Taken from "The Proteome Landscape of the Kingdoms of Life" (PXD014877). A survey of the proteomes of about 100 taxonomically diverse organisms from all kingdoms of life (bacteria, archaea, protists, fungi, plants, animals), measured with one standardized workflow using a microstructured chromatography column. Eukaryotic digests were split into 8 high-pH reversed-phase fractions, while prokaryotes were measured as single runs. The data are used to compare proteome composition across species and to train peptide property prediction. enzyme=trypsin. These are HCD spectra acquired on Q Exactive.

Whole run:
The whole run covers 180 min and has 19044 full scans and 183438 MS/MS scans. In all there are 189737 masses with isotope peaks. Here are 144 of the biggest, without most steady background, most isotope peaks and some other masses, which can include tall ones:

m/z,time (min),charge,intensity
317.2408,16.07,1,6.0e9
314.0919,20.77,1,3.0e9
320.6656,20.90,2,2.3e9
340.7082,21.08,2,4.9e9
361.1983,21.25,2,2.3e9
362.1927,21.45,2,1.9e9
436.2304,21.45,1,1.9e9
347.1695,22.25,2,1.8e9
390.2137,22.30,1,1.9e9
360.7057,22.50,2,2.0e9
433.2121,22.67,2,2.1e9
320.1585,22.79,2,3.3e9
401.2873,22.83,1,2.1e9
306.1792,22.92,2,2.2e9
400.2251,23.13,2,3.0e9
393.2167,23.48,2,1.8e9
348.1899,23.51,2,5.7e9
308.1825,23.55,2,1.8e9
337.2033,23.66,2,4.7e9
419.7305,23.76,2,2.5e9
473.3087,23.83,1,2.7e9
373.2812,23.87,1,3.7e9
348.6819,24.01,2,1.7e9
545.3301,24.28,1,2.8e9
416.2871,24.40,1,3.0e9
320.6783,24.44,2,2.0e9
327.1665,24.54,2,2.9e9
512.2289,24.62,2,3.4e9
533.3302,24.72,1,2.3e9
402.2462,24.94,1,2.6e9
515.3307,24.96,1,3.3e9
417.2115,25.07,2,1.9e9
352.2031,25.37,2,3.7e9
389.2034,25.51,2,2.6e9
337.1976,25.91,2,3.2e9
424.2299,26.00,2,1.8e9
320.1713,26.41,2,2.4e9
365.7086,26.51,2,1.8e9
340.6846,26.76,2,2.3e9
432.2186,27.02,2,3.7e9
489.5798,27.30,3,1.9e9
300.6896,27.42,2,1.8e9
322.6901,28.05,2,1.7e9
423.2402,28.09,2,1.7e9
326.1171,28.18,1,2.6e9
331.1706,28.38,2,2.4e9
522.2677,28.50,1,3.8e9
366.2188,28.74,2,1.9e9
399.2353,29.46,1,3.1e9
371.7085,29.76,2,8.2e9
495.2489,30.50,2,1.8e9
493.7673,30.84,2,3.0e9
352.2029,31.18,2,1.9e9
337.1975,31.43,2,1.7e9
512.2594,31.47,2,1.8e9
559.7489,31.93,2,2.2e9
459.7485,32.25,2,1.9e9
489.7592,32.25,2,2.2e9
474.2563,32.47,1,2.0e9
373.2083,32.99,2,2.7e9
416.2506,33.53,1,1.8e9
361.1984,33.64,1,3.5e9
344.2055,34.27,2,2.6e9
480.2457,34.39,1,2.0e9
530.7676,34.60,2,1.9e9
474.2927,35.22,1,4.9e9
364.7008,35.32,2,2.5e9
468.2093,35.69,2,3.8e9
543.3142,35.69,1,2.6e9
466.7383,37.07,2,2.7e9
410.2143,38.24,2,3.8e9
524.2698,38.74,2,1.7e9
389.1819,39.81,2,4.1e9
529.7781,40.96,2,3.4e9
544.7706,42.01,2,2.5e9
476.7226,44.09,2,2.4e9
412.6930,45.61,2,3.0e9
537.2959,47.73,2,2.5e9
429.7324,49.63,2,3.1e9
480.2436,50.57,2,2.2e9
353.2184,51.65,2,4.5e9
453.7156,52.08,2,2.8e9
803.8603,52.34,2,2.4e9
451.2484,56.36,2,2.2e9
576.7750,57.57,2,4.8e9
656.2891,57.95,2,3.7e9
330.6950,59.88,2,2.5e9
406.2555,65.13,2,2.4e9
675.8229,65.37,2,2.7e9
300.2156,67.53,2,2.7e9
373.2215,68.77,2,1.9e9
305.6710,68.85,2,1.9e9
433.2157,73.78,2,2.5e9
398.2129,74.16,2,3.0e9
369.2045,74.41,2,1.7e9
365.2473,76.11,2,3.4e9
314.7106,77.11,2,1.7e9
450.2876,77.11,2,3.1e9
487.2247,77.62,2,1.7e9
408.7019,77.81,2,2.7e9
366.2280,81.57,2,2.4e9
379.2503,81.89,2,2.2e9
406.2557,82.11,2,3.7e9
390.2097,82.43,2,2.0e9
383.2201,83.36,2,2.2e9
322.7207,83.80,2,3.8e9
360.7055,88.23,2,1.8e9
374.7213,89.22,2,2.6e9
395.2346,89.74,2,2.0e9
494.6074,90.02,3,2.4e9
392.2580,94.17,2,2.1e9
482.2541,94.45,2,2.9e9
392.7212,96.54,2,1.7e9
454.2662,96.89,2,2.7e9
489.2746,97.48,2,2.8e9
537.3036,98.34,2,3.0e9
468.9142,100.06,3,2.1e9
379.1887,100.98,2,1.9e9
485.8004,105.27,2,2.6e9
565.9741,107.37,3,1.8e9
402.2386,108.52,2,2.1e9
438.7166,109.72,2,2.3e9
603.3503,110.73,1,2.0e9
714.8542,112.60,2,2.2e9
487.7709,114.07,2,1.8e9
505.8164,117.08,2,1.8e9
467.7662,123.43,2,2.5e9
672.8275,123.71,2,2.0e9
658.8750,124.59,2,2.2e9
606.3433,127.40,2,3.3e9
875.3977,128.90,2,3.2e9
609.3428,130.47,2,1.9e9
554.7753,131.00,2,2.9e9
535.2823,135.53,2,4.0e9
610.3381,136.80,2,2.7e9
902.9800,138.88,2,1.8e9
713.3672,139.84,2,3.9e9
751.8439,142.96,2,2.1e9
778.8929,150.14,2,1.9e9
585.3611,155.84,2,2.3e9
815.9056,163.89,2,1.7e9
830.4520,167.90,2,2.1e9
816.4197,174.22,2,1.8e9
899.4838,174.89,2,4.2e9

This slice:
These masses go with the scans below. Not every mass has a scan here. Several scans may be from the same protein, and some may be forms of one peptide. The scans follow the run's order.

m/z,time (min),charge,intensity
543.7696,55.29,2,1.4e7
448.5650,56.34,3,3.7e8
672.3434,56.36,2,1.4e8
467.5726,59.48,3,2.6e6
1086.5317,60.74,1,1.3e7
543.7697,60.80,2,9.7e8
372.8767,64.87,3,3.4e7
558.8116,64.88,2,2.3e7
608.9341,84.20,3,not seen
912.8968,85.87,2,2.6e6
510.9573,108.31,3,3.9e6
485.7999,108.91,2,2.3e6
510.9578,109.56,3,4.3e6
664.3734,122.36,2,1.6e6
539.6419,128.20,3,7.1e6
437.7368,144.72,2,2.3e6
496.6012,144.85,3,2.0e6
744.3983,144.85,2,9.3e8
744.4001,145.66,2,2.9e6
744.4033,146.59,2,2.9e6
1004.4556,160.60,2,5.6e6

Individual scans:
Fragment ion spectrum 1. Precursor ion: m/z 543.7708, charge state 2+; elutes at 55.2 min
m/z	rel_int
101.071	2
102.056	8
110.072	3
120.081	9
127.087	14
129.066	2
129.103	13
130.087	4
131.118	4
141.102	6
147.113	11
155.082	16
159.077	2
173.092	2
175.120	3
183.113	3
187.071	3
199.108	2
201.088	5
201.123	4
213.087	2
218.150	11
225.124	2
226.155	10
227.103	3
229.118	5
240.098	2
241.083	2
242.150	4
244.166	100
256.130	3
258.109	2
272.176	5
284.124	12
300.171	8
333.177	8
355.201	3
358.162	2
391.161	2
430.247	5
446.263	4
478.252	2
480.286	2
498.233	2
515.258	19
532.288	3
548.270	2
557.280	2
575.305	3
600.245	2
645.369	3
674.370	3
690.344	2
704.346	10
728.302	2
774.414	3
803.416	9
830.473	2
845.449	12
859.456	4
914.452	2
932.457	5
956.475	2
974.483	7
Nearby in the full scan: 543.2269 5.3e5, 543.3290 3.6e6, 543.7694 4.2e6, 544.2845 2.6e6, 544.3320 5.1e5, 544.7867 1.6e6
Possible identities:
  GPEVEELDAK (very high, 99%)
Annotation:
mz,ion
102.056,Imm-E
127.087,a2
129.103,y1-18
130.087,y1-17
147.113,y1
155.082,b2
201.123,y2-17
218.150,y2
256.130,a3
284.124,b3
333.177,y3
358.162,internal EVE
446.263,y4
515.258,y9^2
575.305,y5
704.346,y6
803.416,y7
914.452,y8-18
932.457,y8

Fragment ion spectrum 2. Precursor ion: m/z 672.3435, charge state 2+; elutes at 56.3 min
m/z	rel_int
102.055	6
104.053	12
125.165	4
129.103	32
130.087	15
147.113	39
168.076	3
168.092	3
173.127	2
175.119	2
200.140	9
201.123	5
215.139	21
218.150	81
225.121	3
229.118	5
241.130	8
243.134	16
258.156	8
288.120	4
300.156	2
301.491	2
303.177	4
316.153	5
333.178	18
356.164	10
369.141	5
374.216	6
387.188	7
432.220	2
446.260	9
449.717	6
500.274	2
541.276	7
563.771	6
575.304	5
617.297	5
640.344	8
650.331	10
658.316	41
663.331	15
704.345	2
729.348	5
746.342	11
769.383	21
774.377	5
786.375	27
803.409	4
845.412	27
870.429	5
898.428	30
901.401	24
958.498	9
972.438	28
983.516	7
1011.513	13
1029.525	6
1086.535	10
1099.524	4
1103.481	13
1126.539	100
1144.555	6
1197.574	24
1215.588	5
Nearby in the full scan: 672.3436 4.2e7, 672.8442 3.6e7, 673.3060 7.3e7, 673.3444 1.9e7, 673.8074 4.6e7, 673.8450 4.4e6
Compared with scan 1, the neutral mass is about 257.15 Da heavier. Recurring here: scan 1's y1, y2, y3, y4, y5, y6 and y7. Moved by the same mass: that scan's b3 to 541.276 (b5 here).
Possible identities:
  TRGPEVEELDAK (very high, 99%)
Annotation:
mz,ion
102.055,Imm-E
129.103,y1-18
130.087,y1-17
147.113,y1
200.140,y2-18
201.123,y2-17
215.139,internal EL-28
218.150,y2
229.118,internal EV
241.130,b2-17
243.134,internal EL
258.156,b2
300.156,internal LDA
316.153,y3-17
333.178,y3
446.260,y4
449.717,b8^2
541.276,b5
563.771,b10^2
575.304,y5
640.344,b6
704.345,y6
769.383,b7
803.409,y7
870.429,a8
898.428,b8
983.516,a9
1011.513,b9
1086.535,y10
1126.539,b10
1197.574,b11

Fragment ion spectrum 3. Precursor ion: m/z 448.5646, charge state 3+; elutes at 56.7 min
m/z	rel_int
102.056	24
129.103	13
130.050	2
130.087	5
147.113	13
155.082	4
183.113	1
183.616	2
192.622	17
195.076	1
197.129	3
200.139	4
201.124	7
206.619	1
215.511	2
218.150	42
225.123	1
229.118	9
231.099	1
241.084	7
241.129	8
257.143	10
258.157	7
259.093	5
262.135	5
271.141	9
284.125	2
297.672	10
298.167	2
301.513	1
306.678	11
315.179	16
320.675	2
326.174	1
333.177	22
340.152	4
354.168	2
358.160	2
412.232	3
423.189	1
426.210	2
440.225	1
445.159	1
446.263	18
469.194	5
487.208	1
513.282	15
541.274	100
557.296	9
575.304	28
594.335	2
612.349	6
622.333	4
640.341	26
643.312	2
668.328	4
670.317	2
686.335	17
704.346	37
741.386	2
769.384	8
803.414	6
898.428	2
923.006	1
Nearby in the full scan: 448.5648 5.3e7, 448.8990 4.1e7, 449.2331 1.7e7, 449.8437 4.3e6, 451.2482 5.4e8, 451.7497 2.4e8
Same neutral mass as scan 2, at another charge and at about the same time. Shared peaks include scan 2's b8, y1, y2, y3, y4, y5, y6 and y7.
Possible identities:
  TRGPEVEELDAK (very high, 99%)
Annotation:
mz,ion
102.056,Imm-E
129.103,y1-18
130.087,y1-17
147.113,y1
155.082,internal GP
200.139,y2-18
201.124,y2-17
206.619,b4^2
218.150,y2
229.118,internal EV
231.099,internal EE-28
241.084,internal EE-18
241.129,b2-17
258.157,b2
259.093,internal EE
262.135,b5-18^2
271.141,b5^2
284.125,internal GPE
315.179,b3
320.675,b6^2
326.174,internal PEV
333.177,y3
340.152,internal EVE-18
358.160,internal EVE
412.232,b4
440.225,internal RGPE
446.263,y4
487.208,internal EVEE
513.282,a5
541.274,b5
557.296,y5-18
575.304,y5
612.349,a6
622.333,b6-18
640.341,b6
686.335,y6-18
704.346,y6
741.386,a7
769.384,b7
803.414,y7
898.428,b8

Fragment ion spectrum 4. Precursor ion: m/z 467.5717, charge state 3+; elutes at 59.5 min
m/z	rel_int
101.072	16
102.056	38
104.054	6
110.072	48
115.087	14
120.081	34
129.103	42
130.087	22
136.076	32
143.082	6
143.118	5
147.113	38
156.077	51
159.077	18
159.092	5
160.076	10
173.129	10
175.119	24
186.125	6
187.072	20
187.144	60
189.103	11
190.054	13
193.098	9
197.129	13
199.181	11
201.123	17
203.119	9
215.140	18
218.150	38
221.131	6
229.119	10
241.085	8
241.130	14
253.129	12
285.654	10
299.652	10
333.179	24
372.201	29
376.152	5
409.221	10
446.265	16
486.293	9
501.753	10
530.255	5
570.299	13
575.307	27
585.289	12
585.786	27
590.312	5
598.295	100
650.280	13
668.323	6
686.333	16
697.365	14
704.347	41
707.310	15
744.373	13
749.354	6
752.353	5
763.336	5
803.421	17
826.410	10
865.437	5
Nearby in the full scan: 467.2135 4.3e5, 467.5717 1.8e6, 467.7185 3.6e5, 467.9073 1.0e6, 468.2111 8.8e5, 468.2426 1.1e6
Compared with scan 2, this peptide measures about 57.02 Da heavier. Shared peaks include that scan's y1, y2, y3, y4, y5, y6 and y7. Moved by the same mass: scan 2's b5 to 598.295, b6 to 697.365, b7 to 826.410.
Possible identities:
  (+57.02)-TRGPEVEELDAK (high, 85%)
Annotation:
mz,ion
102.056,Imm-E
129.103,y1-18
130.087,y1-17
147.113,y1
159.077,b1
201.123,y2-17
218.150,y2
299.652,b5^2
333.179,y3
372.201,b3
446.265,y4
570.299,a5
575.307,y5
598.295,b5
686.333,y6-18
697.365,b6
704.347,y6
803.421,y7
826.410,b7

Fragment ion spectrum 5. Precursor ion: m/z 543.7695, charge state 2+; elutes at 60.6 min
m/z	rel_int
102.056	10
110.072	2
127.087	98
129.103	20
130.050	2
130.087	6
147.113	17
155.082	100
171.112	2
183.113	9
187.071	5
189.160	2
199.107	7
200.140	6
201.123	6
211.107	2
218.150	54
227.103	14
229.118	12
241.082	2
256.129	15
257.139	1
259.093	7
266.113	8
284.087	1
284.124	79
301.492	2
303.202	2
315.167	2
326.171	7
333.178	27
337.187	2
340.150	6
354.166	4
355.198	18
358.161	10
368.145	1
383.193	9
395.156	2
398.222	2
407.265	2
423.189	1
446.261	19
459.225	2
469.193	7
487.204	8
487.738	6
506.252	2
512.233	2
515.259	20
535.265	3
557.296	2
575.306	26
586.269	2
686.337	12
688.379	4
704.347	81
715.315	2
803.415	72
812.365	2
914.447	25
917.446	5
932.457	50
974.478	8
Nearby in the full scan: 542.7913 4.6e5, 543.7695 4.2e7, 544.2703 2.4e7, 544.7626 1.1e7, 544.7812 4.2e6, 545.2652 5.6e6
Same precursor as scan 1, but 5 min later. Recurring here: scan 1's y2, y3, y4, y5, y6, y7, y8 and y9^2.
Possible identities:
  GPEVEELDAK (very high, 99%)
Annotation:
mz,ion
102.056,Imm-E
127.087,a2
129.103,y1-18
130.087,y1-17
147.113,y1
155.082,b2
187.071,internal DA
199.107,internal PE-28
200.140,y2-18
201.123,y2-17
211.107,internal EV-18
218.150,y2
227.103,internal PE
229.118,internal EV
241.082,internal EE-18
256.129,a3
259.093,internal EE
266.113,b3-18
284.124,b3
315.167,y3-18
326.171,internal PEV
333.178,y3
340.150,internal EVE-18
355.198,a4
358.161,internal EVE
383.193,b4
446.261,y4
487.204,internal EVEE
506.252,y9-18^2
512.233,b5
515.259,y9^2
557.296,y5-18
575.306,y5
686.337,y6-18
704.347,y6
803.415,y7
914.447,y8-18
932.457,y8

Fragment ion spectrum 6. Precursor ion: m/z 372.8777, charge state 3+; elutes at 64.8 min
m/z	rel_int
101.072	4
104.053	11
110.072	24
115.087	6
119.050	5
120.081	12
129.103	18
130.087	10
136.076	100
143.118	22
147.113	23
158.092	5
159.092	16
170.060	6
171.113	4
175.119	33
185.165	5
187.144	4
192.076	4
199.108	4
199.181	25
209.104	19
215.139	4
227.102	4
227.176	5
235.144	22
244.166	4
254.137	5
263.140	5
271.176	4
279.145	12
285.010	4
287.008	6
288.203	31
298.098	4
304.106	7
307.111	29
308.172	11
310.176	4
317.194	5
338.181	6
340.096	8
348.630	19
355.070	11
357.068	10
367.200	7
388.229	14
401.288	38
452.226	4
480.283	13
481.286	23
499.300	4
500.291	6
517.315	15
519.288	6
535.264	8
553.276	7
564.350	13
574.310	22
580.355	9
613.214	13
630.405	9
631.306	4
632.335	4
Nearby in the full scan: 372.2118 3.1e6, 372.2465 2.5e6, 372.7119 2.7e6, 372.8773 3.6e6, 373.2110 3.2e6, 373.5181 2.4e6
Possible identities:
  AHVSGTYLIR (high, 95%)
Annotation:
mz,ion
110.072,Imm-H
136.076,Imm-Y
158.092,y1-17
175.119,y1
209.104,b2
271.176,y2-17
288.203,y2
308.172,b3
367.200,precursor-17^3
401.288,y3
452.226,b5
535.264,b6-18
553.276,b6
564.350,y4

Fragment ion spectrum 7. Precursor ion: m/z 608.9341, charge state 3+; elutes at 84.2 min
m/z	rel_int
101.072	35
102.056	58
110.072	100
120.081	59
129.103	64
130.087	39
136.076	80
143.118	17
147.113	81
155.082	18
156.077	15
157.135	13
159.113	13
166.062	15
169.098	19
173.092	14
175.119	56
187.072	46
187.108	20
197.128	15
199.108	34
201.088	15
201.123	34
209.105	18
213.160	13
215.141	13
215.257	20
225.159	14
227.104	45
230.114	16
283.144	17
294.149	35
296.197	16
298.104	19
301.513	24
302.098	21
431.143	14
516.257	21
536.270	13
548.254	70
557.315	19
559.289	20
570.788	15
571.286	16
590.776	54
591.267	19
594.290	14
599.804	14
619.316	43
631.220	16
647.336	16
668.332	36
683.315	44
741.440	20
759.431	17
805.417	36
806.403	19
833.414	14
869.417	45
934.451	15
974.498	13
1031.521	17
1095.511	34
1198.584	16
Possible identities:
  EAEGEDVPESVM(+15.99)LEM(+15.99)K (very high, 99%)
Annotation:
mz,ion
102.056,a1
129.103,y1-18
130.087,y1-17
147.113,y1
173.092,a2
201.088,b2
294.149,y2
302.098,internal GED
431.143,internal EGED
516.257,y9-64^2
536.270,y4
548.254,y9^2
619.316,y5-64
631.220,b6
683.315,y5
805.417,y7-64
869.417,y7
934.451,y8-64
1095.511,y9

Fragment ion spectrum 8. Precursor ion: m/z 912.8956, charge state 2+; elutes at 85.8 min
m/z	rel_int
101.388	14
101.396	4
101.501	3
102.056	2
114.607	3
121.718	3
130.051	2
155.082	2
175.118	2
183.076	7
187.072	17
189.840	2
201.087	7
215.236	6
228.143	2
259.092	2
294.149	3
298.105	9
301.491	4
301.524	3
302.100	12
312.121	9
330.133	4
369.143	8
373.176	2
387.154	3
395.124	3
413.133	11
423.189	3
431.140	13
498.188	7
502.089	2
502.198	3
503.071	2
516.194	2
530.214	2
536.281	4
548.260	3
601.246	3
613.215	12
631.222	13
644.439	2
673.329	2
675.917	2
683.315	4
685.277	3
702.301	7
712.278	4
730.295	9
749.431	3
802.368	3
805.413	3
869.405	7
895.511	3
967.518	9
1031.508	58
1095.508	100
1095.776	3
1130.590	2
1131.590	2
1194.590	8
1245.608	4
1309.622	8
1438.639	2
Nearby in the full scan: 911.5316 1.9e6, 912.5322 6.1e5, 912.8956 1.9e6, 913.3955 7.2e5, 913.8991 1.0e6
The same neutral mass as scan 7, at another charge, but 2 min later. Recurring here: that scan's b2, b6, y2, y4, y5, y7, y9 and y9^2.
Possible identities:
  EAEGEDVPESVM(+15.99)LEM(+15.99)K (very high, 99%)
Annotation:
mz,ion
102.056,a1
183.076,b2-18
187.072,internal EG
201.087,b2
294.149,y2
302.100,internal GED
312.121,b3-18
330.133,b3
369.143,b4-18
387.154,b4
423.189,y3
431.140,internal EGED
498.188,b5-18
516.194,b5
536.281,y4
548.260,y9^2
613.215,b6-18
631.222,b6
673.329,internal PESVM(+15.99)L
683.315,y5
702.301,a7
712.278,b7-18
730.295,b7
805.413,y7-64
869.405,y7
1031.508,y9-64
1095.508,y9
1194.590,y10
1245.608,y11-64
1309.622,y11
1438.639,y12

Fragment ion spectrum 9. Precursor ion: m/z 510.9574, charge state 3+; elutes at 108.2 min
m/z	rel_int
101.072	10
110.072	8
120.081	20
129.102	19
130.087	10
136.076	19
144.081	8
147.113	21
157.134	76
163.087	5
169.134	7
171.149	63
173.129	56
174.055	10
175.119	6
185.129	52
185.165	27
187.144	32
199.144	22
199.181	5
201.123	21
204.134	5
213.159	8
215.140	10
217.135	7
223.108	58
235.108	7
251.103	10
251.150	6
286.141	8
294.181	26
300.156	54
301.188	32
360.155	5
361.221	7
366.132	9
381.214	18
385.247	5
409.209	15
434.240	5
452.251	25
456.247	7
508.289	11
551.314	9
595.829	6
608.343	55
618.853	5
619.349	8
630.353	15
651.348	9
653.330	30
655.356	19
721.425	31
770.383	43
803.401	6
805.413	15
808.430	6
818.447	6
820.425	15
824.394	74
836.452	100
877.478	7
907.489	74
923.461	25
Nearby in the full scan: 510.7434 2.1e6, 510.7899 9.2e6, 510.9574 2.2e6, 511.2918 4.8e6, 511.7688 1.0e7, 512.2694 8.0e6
Possible identities:
  VLQALEGLK(+57.02)M(+15.99)VEK (very low, 35%)
Annotation:
mz,ion
101.072,Imm-Q
129.102,y1-18
130.087,y1-17
147.113,y1
185.165,a2
213.159,b2
595.829,y10^2
619.349,b11-18^2
651.348,y11-17^2
877.478,y7

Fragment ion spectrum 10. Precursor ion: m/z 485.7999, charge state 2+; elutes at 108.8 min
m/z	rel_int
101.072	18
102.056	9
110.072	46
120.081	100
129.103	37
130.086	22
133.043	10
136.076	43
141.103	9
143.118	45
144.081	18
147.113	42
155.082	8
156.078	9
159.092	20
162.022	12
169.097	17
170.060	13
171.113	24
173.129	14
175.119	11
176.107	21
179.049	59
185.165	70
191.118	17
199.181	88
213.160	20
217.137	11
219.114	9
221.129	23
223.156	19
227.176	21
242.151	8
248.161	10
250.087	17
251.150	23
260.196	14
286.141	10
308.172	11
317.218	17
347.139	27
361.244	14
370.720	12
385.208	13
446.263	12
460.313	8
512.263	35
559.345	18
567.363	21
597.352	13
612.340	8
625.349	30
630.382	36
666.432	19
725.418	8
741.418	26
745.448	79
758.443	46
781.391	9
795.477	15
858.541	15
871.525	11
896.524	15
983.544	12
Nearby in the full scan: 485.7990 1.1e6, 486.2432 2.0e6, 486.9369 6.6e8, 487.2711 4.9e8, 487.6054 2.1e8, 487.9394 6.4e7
Possible identities:
  VLQALEGLK (very high, 99%)
Annotation:
mz,ion
101.072,Imm-Q
102.056,Imm-E
129.103,y1-18
130.086,y1-17
147.113,y1
185.165,a2
213.160,b2
260.196,y2
317.218,y3
370.720,y7-18^2
446.263,y4
559.345,y5
630.382,y6
741.418,y7-17
758.443,y7
871.525,y8

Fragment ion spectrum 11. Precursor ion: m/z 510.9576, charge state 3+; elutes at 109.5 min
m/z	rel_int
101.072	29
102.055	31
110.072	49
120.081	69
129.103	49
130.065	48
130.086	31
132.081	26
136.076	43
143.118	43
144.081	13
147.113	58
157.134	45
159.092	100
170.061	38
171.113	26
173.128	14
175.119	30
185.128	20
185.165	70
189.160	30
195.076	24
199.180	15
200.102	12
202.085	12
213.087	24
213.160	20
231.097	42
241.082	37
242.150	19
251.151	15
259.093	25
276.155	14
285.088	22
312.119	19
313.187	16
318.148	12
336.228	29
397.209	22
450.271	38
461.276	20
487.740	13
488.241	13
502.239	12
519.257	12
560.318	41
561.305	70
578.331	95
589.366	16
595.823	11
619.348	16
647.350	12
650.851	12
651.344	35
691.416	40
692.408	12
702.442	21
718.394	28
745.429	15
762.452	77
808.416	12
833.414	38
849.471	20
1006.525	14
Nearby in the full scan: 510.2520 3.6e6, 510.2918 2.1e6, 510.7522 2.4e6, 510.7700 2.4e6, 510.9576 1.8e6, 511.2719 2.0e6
Against scan 10, the neutral mass is about 560.27 Da heavier. Shared peaks include that scan's b2 and y1. Shifted by that mass: that scan's y4 to 1006.525 (y8 here).
Possible identities:
  VLQALEGLK(+57.02)M(+15.99)VEK (low, 60%)
  VLQALE(+57.02)GLKM(+15.99)VEK (very low, 10%)
Localization is not certain.
Annotation for the first candidate:
mz,ion
101.072,Imm-Q
102.055,Imm-E
129.103,y1-18
130.086,y1-17
147.113,y1
185.165,a2
213.160,b2
276.155,y2
595.823,y10^2
619.348,b11-18^2
650.851,y11-18^2
651.344,y11-17^2
1006.525,y8

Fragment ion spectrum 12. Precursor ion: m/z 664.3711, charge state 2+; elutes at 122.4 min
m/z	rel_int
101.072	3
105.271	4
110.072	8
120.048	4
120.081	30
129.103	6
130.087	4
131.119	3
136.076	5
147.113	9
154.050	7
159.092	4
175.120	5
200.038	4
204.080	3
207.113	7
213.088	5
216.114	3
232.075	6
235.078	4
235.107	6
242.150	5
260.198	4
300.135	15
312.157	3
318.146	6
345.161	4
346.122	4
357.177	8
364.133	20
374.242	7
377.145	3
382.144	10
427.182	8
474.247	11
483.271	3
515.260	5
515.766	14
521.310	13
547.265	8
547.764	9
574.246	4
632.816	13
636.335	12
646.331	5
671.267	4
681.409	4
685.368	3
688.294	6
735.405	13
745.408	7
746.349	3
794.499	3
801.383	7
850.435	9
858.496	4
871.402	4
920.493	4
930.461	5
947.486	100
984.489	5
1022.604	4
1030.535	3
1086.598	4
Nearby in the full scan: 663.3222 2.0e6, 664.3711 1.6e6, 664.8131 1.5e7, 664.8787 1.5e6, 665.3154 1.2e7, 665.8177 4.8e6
Possible identities:
  LQDLLVVPM(+15.99)QR (high, 90%)
Annotation:
mz,ion
101.072,Imm-Q
175.120,y1
242.150,b2
357.177,b3
483.271,y4-64
547.265,y4
646.331,y5
681.409,y6-64
745.408,y6
858.496,y7
1022.604,y9-64
1086.598,y9

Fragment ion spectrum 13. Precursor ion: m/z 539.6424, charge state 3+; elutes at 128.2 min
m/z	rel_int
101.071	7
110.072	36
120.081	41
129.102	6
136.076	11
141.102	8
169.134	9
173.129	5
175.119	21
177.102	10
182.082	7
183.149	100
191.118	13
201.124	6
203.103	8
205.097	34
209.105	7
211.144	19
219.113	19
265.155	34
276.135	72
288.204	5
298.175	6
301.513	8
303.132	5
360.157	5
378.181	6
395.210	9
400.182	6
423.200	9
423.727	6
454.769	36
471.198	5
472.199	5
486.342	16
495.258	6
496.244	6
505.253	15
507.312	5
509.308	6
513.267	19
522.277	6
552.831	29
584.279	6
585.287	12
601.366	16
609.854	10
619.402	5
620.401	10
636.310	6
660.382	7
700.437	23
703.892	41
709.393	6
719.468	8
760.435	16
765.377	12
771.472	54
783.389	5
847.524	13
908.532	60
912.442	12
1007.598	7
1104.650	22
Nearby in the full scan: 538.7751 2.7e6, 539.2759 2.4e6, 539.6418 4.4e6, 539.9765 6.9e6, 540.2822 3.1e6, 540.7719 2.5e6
Possible identities:
  PISTNPVHAVDVVLR (very high, 99%)
Annotation:
mz,ion
110.072,Imm-H
173.129,internal IS-28
175.119,y1
183.149,a2
201.124,internal IS
209.105,internal HA
211.144,b2
288.204,y2
298.175,b3
303.132,internal STN
400.182,internal STNP
423.200,internal HAVD
423.727,b8^2
454.769,y8^2
486.342,y4
495.258,b5-18
496.244,b5-17
513.267,b5
552.831,y10^2
601.366,y5
609.854,y11^2
660.382,y12^2
700.437,y6
703.892,y13^2
709.393,b7
760.435,y14^2
771.472,y7
908.532,y8
1007.598,y9
1104.650,y10

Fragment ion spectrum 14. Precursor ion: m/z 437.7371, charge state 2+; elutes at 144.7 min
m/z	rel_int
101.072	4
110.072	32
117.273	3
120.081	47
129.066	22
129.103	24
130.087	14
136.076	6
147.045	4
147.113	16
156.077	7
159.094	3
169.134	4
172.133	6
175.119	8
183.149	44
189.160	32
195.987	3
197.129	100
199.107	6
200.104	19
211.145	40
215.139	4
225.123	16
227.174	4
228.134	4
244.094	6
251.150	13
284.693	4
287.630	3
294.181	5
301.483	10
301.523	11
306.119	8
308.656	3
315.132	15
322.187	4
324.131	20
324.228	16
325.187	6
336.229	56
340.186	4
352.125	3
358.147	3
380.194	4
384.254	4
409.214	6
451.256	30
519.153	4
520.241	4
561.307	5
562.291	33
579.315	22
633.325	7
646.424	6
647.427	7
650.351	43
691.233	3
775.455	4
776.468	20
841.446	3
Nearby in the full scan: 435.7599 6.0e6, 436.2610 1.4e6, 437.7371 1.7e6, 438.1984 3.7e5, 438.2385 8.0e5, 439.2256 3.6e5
Possible identities: unassigned

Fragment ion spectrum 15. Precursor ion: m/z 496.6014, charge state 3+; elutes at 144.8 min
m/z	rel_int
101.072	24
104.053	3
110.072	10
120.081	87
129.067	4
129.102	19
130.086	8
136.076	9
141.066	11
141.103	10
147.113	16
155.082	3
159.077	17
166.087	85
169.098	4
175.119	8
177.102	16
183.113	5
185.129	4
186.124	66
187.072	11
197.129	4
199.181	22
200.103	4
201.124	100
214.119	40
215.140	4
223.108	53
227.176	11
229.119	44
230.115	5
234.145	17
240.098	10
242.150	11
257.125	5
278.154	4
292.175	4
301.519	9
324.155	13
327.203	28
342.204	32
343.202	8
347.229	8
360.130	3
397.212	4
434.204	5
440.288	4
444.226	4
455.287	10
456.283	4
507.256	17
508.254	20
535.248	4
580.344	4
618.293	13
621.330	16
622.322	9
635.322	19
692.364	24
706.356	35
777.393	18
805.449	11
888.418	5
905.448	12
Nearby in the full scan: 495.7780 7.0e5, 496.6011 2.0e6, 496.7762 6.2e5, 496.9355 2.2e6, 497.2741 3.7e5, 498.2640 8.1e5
Possible identities:
  DLLIQQAAQC(+57.02)LSK (very high, 99%)
Annotation:
mz,ion
101.072,Imm-Q
129.102,y1-18
130.086,y1-17
147.113,y1
201.124,a2
229.119,b2
234.145,y2
342.204,b3
347.229,y3
444.226,y8-18^2
455.287,b4
507.256,y4
508.254,y9-18^2
618.293,y5-17
635.322,y5
706.356,y6
777.393,y7
888.418,y8-17
905.448,y8

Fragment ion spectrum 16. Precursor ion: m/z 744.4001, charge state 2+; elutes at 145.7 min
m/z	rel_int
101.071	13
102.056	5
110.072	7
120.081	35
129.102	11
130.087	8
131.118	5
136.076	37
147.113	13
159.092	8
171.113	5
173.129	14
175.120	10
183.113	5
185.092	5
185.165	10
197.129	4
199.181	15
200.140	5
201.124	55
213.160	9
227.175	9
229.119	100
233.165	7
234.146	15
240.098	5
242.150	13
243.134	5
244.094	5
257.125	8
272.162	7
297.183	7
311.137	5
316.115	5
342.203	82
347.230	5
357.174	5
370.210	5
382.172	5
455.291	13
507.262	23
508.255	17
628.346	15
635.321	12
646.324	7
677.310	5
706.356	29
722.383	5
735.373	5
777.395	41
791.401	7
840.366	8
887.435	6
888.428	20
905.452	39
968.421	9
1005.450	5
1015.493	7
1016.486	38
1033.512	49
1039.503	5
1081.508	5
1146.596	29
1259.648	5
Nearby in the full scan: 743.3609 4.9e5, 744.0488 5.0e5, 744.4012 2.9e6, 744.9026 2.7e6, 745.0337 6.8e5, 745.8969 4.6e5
The same neutral mass as scan 15, at another charge. Shared peaks include scan 15's y1, y2, y3, y4, y5, y6, y7 and y8.
Possible identities:
  DLLIQQAAQC(+57.02)LSK (very high, 99%)
Annotation:
mz,ion
101.071,Imm-Q
129.102,y1-18
130.087,y1-17
147.113,y1
199.181,internal LL-28
201.124,a2
227.175,internal LL
229.119,b2
234.146,y2
242.150,internal IQ
257.125,internal QQ
342.203,b3
347.230,y3
370.210,internal IQQ
455.291,b4
507.262,y4
508.255,y9-18^2
635.321,y5
706.356,y6
777.395,y7
887.435,y8-18
888.428,y8-17
905.452,y8
1015.493,y9-18
1016.486,y9-17
1033.512,y9
1146.596,y10

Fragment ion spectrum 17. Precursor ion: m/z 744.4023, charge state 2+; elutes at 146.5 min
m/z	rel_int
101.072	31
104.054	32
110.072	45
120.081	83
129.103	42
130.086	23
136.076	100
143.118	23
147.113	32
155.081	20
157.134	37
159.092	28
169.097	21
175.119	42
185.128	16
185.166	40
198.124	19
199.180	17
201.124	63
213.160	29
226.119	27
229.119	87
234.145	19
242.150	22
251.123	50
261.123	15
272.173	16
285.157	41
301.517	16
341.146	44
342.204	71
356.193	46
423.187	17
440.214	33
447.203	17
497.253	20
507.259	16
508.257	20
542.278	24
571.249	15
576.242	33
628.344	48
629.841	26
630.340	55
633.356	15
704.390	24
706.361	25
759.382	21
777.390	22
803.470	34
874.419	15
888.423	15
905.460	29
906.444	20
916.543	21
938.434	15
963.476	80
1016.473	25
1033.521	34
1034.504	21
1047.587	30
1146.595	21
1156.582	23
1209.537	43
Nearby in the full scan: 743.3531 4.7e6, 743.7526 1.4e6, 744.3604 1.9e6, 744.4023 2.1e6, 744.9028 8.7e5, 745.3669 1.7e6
Same precursor as scan 16. Shared peaks include that scan's y1, y2, y4, y6, y7, y8, y9 and y10.
Possible identities:
  DLLIQQAAQC(+57.02)LSK (high, 90%)
Annotation:
mz,ion
101.072,Imm-Q
129.103,y1-18
130.086,y1-17
147.113,y1
201.124,a2
229.119,b2
234.145,y2
342.204,b3
507.259,y4
508.257,y9-18^2
630.340,y11^2
706.361,y6
759.382,y7-18
777.390,y7
888.423,y8-17
905.460,y8
1016.473,y9-17
1033.521,y9
1146.595,y10

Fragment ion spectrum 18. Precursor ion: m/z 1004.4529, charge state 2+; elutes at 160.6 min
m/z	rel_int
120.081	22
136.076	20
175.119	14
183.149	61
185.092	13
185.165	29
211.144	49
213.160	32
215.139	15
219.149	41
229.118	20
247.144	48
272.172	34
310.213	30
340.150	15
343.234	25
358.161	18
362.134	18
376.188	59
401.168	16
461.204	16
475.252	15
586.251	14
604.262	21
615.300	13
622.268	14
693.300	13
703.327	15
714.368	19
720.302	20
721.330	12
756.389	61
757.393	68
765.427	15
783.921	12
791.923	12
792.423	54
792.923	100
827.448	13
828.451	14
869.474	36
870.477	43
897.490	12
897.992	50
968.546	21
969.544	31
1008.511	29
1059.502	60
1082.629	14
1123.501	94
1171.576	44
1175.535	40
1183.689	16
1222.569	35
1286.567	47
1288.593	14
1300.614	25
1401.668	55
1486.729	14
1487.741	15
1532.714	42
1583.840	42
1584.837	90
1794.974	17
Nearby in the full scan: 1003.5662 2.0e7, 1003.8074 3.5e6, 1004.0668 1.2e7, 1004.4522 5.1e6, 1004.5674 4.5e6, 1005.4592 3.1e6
Possible identities:
  EIDYTVYPWFAGNM(+15.99)ER with an M+1 precursor (high, 90%)
Annotation:
mz,ion
120.081,Imm-F
136.076,Imm-Y
175.119,y1
215.139,a2
340.150,b3-18
358.161,b3
604.262,b5-18
622.268,b5
693.300,y6
703.327,b6-18
1059.502,y9-64
1123.501,y9
1222.569,y10-64
1286.567,y10

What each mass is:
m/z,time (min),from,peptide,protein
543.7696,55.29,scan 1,GPEVEELDAK,URP
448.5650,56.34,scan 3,TRGPEVEELDAK,URP
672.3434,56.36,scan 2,TRGPEVEELDAK,URP
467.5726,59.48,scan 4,(+57.02)-TRGPEVEELDAK,URP
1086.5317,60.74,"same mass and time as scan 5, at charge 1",GPEVEELDAK,URP
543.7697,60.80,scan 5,GPEVEELDAK,URP
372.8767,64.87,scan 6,AHVSGTYLIR,VAV2
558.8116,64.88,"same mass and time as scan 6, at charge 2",AHVSGTYLIR,VAV2
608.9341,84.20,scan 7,EAEGEDVPESVM(+15.99)LEM(+15.99)K,URP
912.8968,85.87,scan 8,EAEGEDVPESVM(+15.99)LEM(+15.99)K,URP
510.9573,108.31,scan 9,VLQALEGLK(+57.02)M(+15.99)VEK (only a guess),"RPS19, if the peptide is right"
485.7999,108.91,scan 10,VLQALEGLK,RPS19
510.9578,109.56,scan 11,VLQALEGLK(+57.02)M(+15.99)VEK (uncertain),"RPS19, if the peptide is right"
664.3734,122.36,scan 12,LQDLLVVPM(+15.99)QR,VAV2
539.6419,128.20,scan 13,PISTNPVHAVDVVLR,AGO3
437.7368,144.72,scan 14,unknown,-
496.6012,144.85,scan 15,DLLIQQAAQC(+57.02)LSK,URP
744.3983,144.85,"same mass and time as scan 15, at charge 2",DLLIQQAAQC(+57.02)LSK,URP
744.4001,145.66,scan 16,DLLIQQAAQC(+57.02)LSK,URP
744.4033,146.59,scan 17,DLLIQQAAQC(+57.02)LSK,URP
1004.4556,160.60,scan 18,EIDYTVYPWFAGNM(+15.99)ER with an M+1 precursor,VAV2

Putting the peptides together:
- Scans 1, 2, 3, 4, 5, 7, 8, 15, 16 and 17: 4 peptides of Nuclear calmodulin-binding protein (URP, Q9YHD2). These scans cover residues 478-489, 492-504 and 592-607 of its 757 residues.
- Scans 6, 12 and 18: 3 peptides of Vav guanine nucleotide exchange factor 2 (VAV2, A0A8V1AAH7). These scans cover residues 421-431, 756-771 and 780-789 of its 940 residues.